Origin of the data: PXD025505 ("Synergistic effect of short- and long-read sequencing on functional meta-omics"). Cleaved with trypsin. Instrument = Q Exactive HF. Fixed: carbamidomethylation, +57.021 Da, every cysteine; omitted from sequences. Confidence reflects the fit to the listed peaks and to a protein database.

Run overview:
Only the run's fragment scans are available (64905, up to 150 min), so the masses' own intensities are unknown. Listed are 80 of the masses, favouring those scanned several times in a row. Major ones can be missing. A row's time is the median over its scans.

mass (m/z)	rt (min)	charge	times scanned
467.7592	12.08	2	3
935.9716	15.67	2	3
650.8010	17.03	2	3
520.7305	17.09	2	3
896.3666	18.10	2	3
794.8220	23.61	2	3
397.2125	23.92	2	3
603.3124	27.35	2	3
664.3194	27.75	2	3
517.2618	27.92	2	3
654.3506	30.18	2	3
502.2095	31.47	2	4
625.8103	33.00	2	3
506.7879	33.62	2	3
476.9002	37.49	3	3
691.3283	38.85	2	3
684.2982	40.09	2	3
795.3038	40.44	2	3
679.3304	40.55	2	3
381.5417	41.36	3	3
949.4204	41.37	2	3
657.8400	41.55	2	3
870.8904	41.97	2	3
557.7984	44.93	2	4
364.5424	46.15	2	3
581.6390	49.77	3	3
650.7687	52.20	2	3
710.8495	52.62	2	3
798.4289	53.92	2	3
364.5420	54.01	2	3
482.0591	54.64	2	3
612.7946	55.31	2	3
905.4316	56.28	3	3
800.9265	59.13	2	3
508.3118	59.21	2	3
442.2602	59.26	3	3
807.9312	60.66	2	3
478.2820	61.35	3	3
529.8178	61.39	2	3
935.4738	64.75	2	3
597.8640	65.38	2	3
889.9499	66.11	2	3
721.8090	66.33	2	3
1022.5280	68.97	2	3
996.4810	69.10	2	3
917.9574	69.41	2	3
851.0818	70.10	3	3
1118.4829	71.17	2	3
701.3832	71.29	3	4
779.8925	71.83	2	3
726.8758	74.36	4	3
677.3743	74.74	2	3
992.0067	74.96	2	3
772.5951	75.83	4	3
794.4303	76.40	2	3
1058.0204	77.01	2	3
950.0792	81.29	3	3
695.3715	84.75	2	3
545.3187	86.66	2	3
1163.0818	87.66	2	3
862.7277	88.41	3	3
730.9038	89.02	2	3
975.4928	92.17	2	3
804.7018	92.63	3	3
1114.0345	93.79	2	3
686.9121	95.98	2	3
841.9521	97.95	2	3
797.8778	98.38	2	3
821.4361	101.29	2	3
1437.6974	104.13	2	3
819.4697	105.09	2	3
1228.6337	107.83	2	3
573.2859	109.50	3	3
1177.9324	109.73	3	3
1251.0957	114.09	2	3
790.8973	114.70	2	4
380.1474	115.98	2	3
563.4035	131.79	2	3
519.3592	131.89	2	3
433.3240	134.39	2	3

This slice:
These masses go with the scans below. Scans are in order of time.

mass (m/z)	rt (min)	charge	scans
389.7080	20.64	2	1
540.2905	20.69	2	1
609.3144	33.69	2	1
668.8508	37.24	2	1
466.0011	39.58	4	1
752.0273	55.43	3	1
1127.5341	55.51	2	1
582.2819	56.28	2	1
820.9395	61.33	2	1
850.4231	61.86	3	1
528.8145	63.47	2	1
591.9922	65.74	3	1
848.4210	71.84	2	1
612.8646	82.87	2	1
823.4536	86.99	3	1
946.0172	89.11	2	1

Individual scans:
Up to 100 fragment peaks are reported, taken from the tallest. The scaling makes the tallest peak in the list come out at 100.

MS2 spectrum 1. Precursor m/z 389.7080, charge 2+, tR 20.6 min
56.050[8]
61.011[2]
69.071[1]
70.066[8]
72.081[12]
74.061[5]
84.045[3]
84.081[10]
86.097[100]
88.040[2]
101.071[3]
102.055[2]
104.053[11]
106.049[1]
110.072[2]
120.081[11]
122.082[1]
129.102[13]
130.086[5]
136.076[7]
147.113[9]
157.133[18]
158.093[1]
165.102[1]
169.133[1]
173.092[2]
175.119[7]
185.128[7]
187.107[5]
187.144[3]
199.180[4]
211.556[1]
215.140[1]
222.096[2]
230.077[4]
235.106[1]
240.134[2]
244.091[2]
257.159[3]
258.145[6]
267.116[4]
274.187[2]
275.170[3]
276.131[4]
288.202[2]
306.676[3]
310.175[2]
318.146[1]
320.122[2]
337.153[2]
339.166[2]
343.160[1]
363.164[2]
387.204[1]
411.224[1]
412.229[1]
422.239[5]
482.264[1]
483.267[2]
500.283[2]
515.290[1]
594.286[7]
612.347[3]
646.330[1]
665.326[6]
Fragment annotation: 86.097 (Imm-L/I); 157.133 (a2); 129.102 (y1-H2O); 120.081 (Imm-F); 84.081 (Imm-K-NH3); 147.113 (y1); 594.286 (y5); 185.128 (b2); 258.145 (y2-NH3); 665.326 (y6); 422.239 (y3); 130.086 (y1-NH3); 276.131 (internal FQ); 101.071 (Imm-Q); 84.045 (Imm-Q-NH3); 275.170 (y2); 257.159 (y2-H2O); 244.091 (internal AGD); 320.122 (internal GDF); 88.040 (Imm-D); 339.166 (b4-H2O)
Shortlist: {"LAGDFQK": "98%"}

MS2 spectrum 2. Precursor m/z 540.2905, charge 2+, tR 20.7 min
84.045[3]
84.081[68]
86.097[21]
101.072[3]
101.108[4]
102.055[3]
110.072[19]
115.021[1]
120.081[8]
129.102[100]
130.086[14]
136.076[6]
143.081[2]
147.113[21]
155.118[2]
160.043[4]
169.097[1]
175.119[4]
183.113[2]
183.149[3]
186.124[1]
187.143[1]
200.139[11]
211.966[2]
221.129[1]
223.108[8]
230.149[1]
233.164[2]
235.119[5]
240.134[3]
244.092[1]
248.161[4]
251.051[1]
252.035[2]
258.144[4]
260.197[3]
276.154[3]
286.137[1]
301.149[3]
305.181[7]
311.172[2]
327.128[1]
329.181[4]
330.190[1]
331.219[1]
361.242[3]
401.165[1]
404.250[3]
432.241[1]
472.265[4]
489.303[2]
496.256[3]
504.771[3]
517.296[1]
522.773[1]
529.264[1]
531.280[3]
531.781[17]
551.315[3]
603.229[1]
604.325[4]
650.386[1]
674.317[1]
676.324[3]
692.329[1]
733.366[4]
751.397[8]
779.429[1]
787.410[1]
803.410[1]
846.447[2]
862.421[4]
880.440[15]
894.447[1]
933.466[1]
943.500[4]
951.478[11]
Fragment annotation: 129.102 (y1-H2O); 84.081 (Imm-K-NH3); 147.113 (y1); 531.781 (precursor-NH3++); 130.086 (y1-NH3); 951.478 (y9); 120.081 (Imm-F); 305.181 (y3); 258.144 (internal VGT); 101.108 (a1); 248.161 (y2); 531.280 (precursor-H2O++); 84.045 (Imm-E-H2O); 102.055 (Imm-E); 551.315 (y5); 240.134 (internal VGT-H2O); 404.250 (y4); 676.324 (b6); 301.149 (b3); 650.386 (y6); 779.429 (y7); 169.097 (b2-NH3); 230.149 (y2-H2O); 933.466 (b9); 529.264 (b5); 186.124 (b2); 894.447 (y8); 401.165 (internal GDEV)
Shortlist: {"KGDEVFVGTK": "99%"}

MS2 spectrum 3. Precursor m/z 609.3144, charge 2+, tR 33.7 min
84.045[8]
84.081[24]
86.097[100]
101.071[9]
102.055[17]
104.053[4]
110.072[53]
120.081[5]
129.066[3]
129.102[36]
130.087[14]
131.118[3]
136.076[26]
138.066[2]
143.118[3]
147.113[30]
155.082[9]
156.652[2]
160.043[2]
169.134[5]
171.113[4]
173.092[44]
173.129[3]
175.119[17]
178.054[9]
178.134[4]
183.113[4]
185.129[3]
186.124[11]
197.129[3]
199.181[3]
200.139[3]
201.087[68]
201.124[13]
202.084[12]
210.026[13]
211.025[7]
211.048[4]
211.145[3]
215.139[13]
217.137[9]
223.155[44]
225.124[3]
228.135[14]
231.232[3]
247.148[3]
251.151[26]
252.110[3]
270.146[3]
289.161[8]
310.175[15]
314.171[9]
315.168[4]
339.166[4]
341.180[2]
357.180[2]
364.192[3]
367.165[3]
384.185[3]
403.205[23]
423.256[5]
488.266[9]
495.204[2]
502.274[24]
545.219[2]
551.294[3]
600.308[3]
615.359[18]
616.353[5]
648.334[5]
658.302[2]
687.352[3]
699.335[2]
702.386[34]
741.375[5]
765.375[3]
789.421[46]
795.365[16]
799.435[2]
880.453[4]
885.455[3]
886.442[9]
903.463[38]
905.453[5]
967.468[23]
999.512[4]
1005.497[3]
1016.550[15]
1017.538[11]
Fragment annotation: 86.097 (Imm-L/I); 201.087 (b2); 789.421 (y7); 173.092 (a2); 903.463 (y8); 702.386 (y6); 502.274 (y4); 403.205 (y3); 615.359 (y5); 102.055 (Imm-E); 175.119 (y1); 1016.550 (y9); 228.135 (internal LN); 201.124 (internal SL); 202.084 (internal NS); 314.171 (b3); 886.442 (y8-NH3); 289.161 (y2); 84.045 (Imm-E-H2O); 183.113 (internal SL-H2O); 315.168 (internal LNS); 999.512 (y9-NH3); 885.455 (y8-H2O); 200.139 (internal LN-CO); 600.308 (precursor-NH3++); 173.129 (internal SL-CO)
Shortlist: {"AELNSSLVNNR selected as M+1": "90%", "HISNVEDIYK": "5%"}

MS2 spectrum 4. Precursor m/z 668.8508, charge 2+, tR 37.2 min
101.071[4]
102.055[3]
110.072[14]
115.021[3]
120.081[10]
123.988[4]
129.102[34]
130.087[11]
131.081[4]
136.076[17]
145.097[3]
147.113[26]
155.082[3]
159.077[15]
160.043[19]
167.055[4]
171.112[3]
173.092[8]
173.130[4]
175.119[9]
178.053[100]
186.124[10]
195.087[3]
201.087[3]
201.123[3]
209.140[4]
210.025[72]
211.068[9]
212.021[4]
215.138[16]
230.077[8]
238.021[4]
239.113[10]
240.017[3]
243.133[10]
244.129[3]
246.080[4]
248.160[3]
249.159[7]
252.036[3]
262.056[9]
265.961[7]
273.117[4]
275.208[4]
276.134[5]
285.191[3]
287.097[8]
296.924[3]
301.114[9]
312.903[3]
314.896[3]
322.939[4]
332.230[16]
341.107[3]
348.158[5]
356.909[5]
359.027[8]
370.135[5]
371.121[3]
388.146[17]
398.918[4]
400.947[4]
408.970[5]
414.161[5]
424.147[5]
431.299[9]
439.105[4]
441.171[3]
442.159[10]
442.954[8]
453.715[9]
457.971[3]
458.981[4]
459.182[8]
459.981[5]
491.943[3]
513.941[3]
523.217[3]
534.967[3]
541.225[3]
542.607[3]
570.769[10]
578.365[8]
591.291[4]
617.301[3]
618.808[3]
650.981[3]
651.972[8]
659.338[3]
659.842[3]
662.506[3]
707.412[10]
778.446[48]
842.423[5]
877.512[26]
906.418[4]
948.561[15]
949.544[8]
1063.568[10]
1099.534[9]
Fragment annotation: 778.446 (y7); 129.102 (y1-H2O); 877.512 (y8); 147.113 (y1); 388.146 (b4); 332.230 (y3); 159.077 (b2); 948.561 (y9); 130.087 (y1-NH3); 120.081 (Imm-F); 707.412 (y6); 1063.568 (y10); 442.159 (b5-NH3); 431.299 (y4); 301.114 (internal NDA); 578.365 (y5); 287.097 (internal GND); 459.182 (b5); 348.158 (internal AEF); 370.135 (b4-H2O); 273.117 (b3); 275.208 (y2); 131.081 (a2); 102.055 (Imm-E); 285.191 (internal VGK); 441.171 (b5-H2O); 371.121 (b4-NH3); 659.842 (precursor-NH3++); 541.225 (b6-NH3); 659.338 (precursor-H2O++)
Shortlist: {"TGNDAVAEFVGKK selected as M+1": "99%"}

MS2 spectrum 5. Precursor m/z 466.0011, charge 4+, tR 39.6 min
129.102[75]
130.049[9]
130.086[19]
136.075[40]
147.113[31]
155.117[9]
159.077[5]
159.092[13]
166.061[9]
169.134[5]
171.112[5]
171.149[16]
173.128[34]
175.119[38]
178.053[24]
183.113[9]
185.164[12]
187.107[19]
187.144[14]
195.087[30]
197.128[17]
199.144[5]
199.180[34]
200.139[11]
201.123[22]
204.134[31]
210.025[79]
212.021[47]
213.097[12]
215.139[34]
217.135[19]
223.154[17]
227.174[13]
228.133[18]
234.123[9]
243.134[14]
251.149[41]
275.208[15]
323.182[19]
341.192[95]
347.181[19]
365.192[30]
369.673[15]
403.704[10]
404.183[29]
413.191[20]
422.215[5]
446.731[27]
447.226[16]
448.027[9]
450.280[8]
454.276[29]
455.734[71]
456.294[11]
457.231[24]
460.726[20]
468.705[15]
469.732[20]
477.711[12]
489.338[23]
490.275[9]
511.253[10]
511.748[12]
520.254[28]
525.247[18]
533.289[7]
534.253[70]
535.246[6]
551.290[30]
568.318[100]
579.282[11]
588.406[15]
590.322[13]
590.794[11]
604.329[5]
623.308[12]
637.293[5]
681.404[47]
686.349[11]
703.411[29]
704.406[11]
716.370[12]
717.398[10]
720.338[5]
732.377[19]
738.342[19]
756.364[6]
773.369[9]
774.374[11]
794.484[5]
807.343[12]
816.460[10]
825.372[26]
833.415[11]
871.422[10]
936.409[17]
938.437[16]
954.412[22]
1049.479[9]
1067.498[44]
Fragment annotation: 568.318 (y5); 341.192 (y3); 129.102 (y1-H2O); 534.253 (b9++); 681.404 (y6); 1067.498 (b9); 251.149 (b2); 147.113 (y1); 204.134 (y2); 365.192 (internal NIH); 551.290 (y5-NH3); 404.183 (b7-H2O++); 454.276 (y4); 825.372 (b7); 469.732 (b8++); 460.726 (b8-H2O++); 413.191 (b7++); 130.086 (y1-NH3); 323.182 (y3-H2O); 187.107 (y2-NH3); 738.342 (b6); 525.247 (b9-H2O++); 223.154 (a2); 369.673 (b6++); 623.308 (b5); 590.794 (b10++); 490.275 (b4-H2O); 1049.479 (b9-H2O); 794.484 (y7); 422.215 (internal NIHG)
Shortlist: {"HLKEDDSIEIINIHGK": "99%"}

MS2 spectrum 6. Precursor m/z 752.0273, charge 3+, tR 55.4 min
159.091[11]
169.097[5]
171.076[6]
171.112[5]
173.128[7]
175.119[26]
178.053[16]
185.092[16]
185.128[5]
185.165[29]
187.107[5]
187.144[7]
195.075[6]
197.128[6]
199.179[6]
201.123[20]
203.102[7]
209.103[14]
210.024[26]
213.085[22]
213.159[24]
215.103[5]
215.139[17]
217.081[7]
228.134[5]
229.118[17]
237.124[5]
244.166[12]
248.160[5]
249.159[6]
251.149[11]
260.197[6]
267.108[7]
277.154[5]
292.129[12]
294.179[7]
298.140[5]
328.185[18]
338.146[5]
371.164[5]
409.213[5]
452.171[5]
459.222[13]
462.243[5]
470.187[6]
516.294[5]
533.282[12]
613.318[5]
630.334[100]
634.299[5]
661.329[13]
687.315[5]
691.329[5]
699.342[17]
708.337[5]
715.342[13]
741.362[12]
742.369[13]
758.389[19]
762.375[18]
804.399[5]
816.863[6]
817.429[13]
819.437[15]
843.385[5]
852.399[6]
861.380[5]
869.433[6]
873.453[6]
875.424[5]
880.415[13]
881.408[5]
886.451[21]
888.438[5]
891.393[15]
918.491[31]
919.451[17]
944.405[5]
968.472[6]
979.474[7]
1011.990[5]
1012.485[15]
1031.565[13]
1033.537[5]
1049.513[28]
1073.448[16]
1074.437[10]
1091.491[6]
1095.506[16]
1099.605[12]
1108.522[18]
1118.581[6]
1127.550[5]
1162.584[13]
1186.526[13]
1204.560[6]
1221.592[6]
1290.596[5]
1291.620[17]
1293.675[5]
Fragment annotation: 630.334 (y5); 1049.513 (y8); 175.119 (y1); 213.085 (b2-H2O); 886.451 (y7); 758.389 (y6); 1291.620 (y10); 1073.448 (b10-H2O); 1012.485 (y17++ 13C); 742.369 (y6-NH3 13C); 1162.584 (y9); 1186.526 (b11-H2O); 533.282 (y4); 741.362 (y6-NH3); 159.091 (Imm-W); 203.102 (a2); 869.433 (y7-NH3); 1204.560 (b11); 968.472 (y16++); 944.405 (b9-H2O); 1011.990 (y17++); 462.243 (y3); 338.146 (internal AHE); 613.318 (y5-NH3)
Shortlist: {"ETSSTFTAHEIYQQPATWR selected as M+1": "99%"}

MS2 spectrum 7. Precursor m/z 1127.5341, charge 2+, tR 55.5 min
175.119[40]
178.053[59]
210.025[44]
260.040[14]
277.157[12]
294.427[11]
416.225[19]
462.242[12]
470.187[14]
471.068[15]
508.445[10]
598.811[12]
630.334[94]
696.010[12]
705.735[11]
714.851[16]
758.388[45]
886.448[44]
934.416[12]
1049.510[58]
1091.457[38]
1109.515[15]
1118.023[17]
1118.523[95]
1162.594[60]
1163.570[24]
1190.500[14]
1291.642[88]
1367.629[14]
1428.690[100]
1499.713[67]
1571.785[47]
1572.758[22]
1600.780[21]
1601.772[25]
Fragment annotation: 1428.690 (y11); 1118.523 (precursor-NH3++); 630.334 (y5); 1291.642 (y10); 1499.713 (y12); 1162.594 (y9); 1049.510 (y8); 758.388 (y6); 886.448 (y7); 175.119 (y1); 1091.457 (b10); 1601.772 (y13 13C); 1600.780 (y13); 1118.023 (precursor-H2O++); 714.851 (y11++); 462.242 (y3)
Shortlist: {"ETSSTFTAHEIYQQPATWR selected as M+1": "99%"}

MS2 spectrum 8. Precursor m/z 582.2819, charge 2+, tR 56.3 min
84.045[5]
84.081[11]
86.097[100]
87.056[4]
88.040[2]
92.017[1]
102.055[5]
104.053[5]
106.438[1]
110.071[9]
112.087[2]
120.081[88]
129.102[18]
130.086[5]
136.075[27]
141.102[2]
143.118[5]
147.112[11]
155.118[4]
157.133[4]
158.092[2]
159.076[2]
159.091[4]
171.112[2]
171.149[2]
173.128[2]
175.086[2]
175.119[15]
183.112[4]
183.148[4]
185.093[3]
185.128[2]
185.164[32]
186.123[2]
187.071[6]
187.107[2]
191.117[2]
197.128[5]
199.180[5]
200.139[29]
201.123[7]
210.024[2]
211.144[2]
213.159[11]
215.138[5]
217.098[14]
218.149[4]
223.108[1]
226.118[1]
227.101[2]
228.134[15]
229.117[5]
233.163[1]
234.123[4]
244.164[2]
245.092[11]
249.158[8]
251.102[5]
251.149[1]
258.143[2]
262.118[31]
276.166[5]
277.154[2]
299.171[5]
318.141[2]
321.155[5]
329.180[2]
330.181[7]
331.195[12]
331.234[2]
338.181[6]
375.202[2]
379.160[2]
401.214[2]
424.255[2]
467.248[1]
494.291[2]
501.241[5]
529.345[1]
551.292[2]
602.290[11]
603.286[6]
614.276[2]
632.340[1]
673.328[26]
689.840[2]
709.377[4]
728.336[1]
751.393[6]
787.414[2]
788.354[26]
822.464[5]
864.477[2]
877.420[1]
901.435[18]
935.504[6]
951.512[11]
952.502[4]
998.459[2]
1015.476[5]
Fragment annotation: 86.097 (Imm-L/I); 120.081 (Imm-F); 262.118 (b2); 200.139 (internal NL-CO); 136.075 (Imm-Y); 673.328 (y5); 788.354 (y6); 901.435 (y7); 175.119 (y1); 228.134 (internal NL); 602.290 (y4); 245.092 (b2-NH3); 201.123 (internal LD-CO); 338.181 (y2); 187.071 (internal DA); 501.241 (y3); 229.117 (internal LD); 1015.476 (y8); 321.155 (y2-NH3); 234.123 (a2); 87.056 (Imm-N); 159.076 (internal DA-CO); 88.040 (Imm-D); 158.092 (y1-NH3); 998.459 (y8-NH3); 112.087 (Imm-R-NH3); 375.202 (b3)
Shortlist: {"FNLDATYYR selected as M+1": "99%"}

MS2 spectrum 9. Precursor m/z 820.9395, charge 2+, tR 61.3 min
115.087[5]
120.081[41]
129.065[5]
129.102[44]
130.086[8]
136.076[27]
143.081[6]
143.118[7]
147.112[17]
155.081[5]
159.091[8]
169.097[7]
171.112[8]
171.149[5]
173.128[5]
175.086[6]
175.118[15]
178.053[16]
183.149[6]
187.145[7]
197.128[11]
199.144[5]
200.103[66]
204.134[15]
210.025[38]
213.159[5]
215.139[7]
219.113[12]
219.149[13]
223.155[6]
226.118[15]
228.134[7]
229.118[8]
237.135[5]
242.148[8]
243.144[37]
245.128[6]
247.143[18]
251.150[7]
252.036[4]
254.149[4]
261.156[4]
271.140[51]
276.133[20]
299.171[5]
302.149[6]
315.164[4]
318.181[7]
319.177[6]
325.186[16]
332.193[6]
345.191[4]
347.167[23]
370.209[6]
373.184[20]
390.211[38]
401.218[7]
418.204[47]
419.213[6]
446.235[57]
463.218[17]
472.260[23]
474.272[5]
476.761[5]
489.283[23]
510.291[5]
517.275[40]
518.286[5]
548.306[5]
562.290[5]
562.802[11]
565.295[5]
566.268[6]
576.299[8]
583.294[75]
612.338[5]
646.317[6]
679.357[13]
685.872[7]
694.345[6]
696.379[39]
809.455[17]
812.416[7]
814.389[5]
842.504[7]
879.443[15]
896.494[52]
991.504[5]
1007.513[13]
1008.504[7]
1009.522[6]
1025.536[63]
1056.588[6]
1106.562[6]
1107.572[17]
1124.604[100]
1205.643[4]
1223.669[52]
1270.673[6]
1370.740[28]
Fragment annotation: 1124.604 (y10); 583.294 (y5); 200.103 (b3); 1025.536 (y9); 446.235 (y4); 896.494 (y8); 1223.669 (y11); 271.140 (b4); 418.204 (b5); 129.102 (y1-H2O); 120.081 (Imm-F); 517.275 (b6); 696.379 (y6); 390.211 (a5); 243.144 (a4); 1370.740 (y12); 489.283 (a6); 276.133 (internal GAF); 247.143 (internal FV); 809.455 (y7); 1107.572 (y10-NH3); 147.112 (y1); 204.134 (y2); 679.357 (y6-NH3); 219.149 (internal FV-CO); 219.113 (internal AF); 562.802 (y10++); 229.118 (internal VE); 130.086 (y1-NH3); 685.872 (y12++); 251.150 (internal IH); 318.181 (internal AFV); 1008.504 (y9-NH3); 566.268 (y5-NH3); 332.193 (y3); 223.155 (internal IH-CO); 143.081 (b2); 115.087 (a2); 129.065 (internal AG); 199.144 (internal VV); 171.149 (internal VV-CO); 612.338 (y11++); 315.164 (y3-NH3)
Shortlist: {"AAGAFVVESIIHNQGK": "99%"}

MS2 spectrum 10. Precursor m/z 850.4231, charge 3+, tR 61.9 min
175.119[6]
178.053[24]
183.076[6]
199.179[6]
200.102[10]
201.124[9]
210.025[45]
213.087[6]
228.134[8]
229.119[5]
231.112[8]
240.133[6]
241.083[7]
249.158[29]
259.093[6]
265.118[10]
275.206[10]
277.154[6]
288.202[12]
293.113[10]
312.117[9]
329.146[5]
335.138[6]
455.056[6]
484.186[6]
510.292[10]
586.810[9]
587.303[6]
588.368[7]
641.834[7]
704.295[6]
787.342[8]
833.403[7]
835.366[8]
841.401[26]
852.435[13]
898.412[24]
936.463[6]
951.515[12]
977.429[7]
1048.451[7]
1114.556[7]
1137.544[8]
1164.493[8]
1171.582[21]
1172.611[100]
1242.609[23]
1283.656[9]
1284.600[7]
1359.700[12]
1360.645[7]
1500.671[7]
Fragment annotation: no ion series assigned
Shortlist: none found

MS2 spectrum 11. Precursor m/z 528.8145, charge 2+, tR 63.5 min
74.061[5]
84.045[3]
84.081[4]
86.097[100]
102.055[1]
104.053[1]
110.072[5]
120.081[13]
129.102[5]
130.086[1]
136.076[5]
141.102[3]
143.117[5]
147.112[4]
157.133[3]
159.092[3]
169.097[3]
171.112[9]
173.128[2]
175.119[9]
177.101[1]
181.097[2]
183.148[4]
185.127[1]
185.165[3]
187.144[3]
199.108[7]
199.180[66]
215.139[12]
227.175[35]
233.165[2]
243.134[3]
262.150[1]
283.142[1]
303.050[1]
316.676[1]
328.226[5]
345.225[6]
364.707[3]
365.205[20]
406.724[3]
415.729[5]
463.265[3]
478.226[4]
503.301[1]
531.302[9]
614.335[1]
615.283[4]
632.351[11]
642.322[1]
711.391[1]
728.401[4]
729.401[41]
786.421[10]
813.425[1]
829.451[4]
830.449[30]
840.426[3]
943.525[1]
Fragment annotation: 86.097 (Imm-L/I); 199.180 (a2); 729.401 (y6); 227.175 (b2); 830.449 (y7); 365.205 (y6++); 215.139 (internal IT); 632.351 (y5); 175.119 (y1); 531.302 (y4); 171.112 (internal GI); 199.108 (internal TP); 345.225 (y3); 143.117 (internal GI-CO); 74.061 (Imm-T); 328.226 (b3); 415.729 (y7++); 406.724 (y7-H2O++); 463.265 (y8-H2O++); 187.144 (internal IT-CO); 159.092 (Imm-W); 181.097 (internal TP-H2O); 943.525 (y8); 813.425 (y7-NH3); 316.676 (y5++); 711.391 (y6-H2O); 614.335 (y5-H2O)
Shortlist: {"LITPTWGIR": "99%"}

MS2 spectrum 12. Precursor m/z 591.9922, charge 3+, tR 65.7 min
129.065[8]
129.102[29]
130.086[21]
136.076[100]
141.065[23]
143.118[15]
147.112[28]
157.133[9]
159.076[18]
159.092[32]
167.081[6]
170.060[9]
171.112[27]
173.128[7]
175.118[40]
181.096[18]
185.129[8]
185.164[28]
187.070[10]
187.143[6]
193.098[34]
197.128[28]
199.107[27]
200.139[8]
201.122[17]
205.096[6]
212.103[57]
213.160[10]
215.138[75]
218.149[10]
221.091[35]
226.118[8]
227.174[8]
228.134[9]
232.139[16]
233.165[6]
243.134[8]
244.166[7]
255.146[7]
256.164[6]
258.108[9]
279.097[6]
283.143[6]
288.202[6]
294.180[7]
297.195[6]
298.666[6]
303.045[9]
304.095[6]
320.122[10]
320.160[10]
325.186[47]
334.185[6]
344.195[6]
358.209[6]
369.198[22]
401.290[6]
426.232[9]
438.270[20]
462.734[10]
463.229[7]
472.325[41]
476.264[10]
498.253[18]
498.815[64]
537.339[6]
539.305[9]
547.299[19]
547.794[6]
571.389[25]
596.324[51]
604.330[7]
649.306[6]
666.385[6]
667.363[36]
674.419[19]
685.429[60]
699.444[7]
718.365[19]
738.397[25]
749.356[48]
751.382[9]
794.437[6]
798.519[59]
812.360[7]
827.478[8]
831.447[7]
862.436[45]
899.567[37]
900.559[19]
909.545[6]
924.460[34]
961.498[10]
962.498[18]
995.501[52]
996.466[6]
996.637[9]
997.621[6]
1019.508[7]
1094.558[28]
Fragment annotation: 215.138 (a2); 995.501 (y11); 596.324 (y6); 325.186 (internal IPN); 175.118 (y1); 667.363 (y7); 924.460 (y10); 1094.558 (y12); 738.397 (y8); 369.198 (y3); 438.270 (internal IPNL); 498.253 (y11++); 232.139 (y2); 462.734 (y10++); 539.305 (y5); 228.134 (internal VAG); 258.108 (internal AGE); 243.134 (b2); 604.330 (y13++); 334.185 (y7++); 298.666 (y6++); 537.339 (internal PNLLV); 547.794 (y12++)
Shortlist: {"EIPNLLVAGEAAGGIHGR": "50%", "ELPNLLVAGEAAGGIHGR": "50%"}
Probably mixed in: ADPTLNVALLR/2 at m/z 591.84, with 187.070 (b2); 288.202 (y2); 472.325 (y4); 571.389 (y5); 685.429 (y6); 798.519 (y7); 899.567 (y8)

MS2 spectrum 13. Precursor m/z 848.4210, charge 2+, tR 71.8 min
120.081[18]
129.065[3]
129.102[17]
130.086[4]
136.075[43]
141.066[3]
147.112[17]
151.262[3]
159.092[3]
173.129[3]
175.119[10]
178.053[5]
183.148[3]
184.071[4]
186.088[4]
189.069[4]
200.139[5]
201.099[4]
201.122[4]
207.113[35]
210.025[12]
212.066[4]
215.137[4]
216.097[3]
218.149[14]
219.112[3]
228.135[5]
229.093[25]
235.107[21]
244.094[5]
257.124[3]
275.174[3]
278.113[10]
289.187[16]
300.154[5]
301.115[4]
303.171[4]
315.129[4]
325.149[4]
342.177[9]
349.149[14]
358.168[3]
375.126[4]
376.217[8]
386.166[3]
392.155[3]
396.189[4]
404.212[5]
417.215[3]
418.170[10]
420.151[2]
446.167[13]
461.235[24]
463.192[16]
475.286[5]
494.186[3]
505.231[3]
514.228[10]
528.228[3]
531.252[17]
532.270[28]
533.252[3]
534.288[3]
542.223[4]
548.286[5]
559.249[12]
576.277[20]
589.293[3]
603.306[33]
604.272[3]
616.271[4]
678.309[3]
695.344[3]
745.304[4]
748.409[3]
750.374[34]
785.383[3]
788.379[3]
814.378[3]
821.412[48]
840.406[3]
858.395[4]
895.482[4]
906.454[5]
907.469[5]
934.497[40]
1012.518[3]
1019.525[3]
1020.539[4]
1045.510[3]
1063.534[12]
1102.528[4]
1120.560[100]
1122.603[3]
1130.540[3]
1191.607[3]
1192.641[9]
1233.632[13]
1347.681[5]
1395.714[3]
Fragment annotation: 1120.560 (y12); 821.412 (y9); 136.075 (Imm-Y); 934.497 (y10); 207.113 (a2); 750.374 (y8); 603.306 (y7); 532.270 (y6); 229.093 (internal NN); 461.235 (y5); 235.107 (b2); 576.277 (b5); 120.081 (Imm-F); 129.102 (y1-H2O); 147.112 (y1); 463.192 (b4); 289.187 (y3); 349.149 (b3); 218.149 (y2); 1233.632 (y13); 446.167 (b4-NH3); 559.249 (b5-NH3); 1063.534 (y11); 278.113 (internal YN); 342.177 (internal NNL); 404.212 (y4); 300.154 (internal LGE); 228.135 (internal NL); 244.094 (internal AGD); 1347.681 (y14); 200.139 (y2-H2O); 858.395 (b8-NH3); 745.304 (b7-NH3); 616.271 (b6-NH3); 201.099 (internal NN-CO); 201.122 (y2-NH3); 315.129 (internal AAGD); 130.086 (y1-NH3); 129.065 (internal AG); 219.112 (internal AF); 392.155 (internal YNN)
Shortlist: {"AYNNLGELAFAAGDAAK": "99%"}

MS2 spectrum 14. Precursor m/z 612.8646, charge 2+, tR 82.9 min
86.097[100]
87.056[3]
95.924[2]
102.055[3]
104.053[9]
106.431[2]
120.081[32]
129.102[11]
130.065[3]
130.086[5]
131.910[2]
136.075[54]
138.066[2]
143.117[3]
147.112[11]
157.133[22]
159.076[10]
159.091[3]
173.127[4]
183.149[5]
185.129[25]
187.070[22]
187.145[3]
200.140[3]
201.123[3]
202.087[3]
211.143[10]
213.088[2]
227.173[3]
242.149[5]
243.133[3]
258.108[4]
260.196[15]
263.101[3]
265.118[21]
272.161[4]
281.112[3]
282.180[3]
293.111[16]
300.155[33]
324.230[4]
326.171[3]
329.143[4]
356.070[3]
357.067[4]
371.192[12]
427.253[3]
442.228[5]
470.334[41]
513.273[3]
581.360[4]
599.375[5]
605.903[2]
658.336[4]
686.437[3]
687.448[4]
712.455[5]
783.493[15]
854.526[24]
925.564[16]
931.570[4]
Fragment annotation: 86.097 (Imm-L/I); 470.334 (y4); 300.155 (b3); 185.129 (internal AL); 854.526 (y8); 157.133 (internal AL-CO); 187.070 (b2); 925.564 (y9); 783.493 (y7); 260.196 (y2); 371.192 (b4); 147.112 (y1); 129.102 (y1-H2O); 159.076 (a2); 211.143 (internal PI); 599.375 (y5); 442.228 (b5); 183.149 (internal PI-CO); 712.455 (y6); 130.086 (y1-NH3); 272.161 (a3); 324.230 (internal PIL); 581.360 (y5-H2O); 102.055 (Imm-E); 243.133 (internal IE); 227.173 (internal IL)
Shortlist: {"DALAAAIEPILK": "99%"}

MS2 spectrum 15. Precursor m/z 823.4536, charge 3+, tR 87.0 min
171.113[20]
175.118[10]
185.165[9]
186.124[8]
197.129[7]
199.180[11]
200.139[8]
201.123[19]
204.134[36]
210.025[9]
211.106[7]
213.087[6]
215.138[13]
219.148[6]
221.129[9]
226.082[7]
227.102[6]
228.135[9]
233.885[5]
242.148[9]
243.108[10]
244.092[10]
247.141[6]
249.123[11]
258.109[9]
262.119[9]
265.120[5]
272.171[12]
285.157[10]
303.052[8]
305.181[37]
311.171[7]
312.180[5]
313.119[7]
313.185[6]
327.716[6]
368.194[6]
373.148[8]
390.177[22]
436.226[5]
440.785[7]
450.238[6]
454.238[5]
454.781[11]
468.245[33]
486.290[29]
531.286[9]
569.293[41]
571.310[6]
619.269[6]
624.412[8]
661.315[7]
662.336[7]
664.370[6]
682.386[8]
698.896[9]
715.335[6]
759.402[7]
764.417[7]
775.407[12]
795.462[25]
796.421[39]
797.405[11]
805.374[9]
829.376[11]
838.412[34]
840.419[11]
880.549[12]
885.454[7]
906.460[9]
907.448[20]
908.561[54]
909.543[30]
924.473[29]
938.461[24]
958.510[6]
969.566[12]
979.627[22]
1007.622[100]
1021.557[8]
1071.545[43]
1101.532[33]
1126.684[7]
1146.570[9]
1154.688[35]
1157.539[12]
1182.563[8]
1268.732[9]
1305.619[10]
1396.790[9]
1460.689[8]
Fragment annotation: 1007.622 (b9); 908.561 (b8); 1071.545 (y9); 569.293 (y5); 796.421 (y7); 305.181 (y3); 204.134 (y2); 1154.688 (b10); 468.245 (y4); 924.473 (y8); 795.462 (b7); 979.627 (a9); 390.177 (internal FNQ); 907.448 (y8-NH3); 201.123 (internal SL); 215.138 (internal IT); 454.781 (b8++); 199.180 (a2); 243.108 (internal NQ); 1396.790 (b12); 262.119 (internal FN); 906.460 (y8-H2O); 228.135 (internal NI); 1268.732 (b11); 698.896 (b12++); 1182.563 (y10-NH3); 200.139 (internal NI-CO); 186.124 (y2-H2O); 197.129 (internal PV); 450.238 (y4-H2O); 664.370 (y6-H2O); 265.120 (internal TY)
Shortlist: {"ILERPVSLVFNQFQNITYTGK selected as M+1": "99%"}

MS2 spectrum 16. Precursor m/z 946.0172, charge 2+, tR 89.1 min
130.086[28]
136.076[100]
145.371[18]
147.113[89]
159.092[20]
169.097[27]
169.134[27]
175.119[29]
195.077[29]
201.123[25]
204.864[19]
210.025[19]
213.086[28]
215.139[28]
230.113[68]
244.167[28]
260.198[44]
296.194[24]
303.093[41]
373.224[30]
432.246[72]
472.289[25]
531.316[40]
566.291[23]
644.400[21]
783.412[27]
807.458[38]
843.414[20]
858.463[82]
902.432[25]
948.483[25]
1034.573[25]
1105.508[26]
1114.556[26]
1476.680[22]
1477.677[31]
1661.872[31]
Fragment annotation: 136.076 (Imm-Y); 147.113 (y1); 432.246 (y4); 230.113 (b2); 260.198 (y2); 531.316 (y5); 807.458 (y7); 213.086 (b2-NH3); 130.086 (y1-NH3); 215.139 (internal TL); 1034.573 (y9); 644.400 (y6)
Shortlist: {"TQGTLENLNIYLVGDLK": "99%"}

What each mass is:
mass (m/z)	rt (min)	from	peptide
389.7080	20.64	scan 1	LAGDFQK
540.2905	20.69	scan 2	KGDEVFVGTK
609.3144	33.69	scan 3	AELNSSLVNNR selected as M+1
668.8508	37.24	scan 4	TGNDAVAEFVGKK selected as M+1
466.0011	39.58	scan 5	HLKEDDSIEIINIHGK
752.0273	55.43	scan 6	ETSSTFTAHEIYQQPATWR selected as M+1
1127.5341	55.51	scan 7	ETSSTFTAHEIYQQPATWR selected as M+1
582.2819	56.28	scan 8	FNLDATYYR selected as M+1
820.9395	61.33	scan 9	AAGAFVVESIIHNQGK
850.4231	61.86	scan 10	unlabelled
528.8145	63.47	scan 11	LITPTWGIR
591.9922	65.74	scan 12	EIPNLLVAGEAAGGIHGR (I or L uncertain)
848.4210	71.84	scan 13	AYNNLGELAFAAGDAAK
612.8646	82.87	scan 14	DALAAAIEPILK
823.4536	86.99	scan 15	ILERPVSLVFNQFQNITYTGK selected as M+1
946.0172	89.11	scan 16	TQGTLENLNIYLVGDLK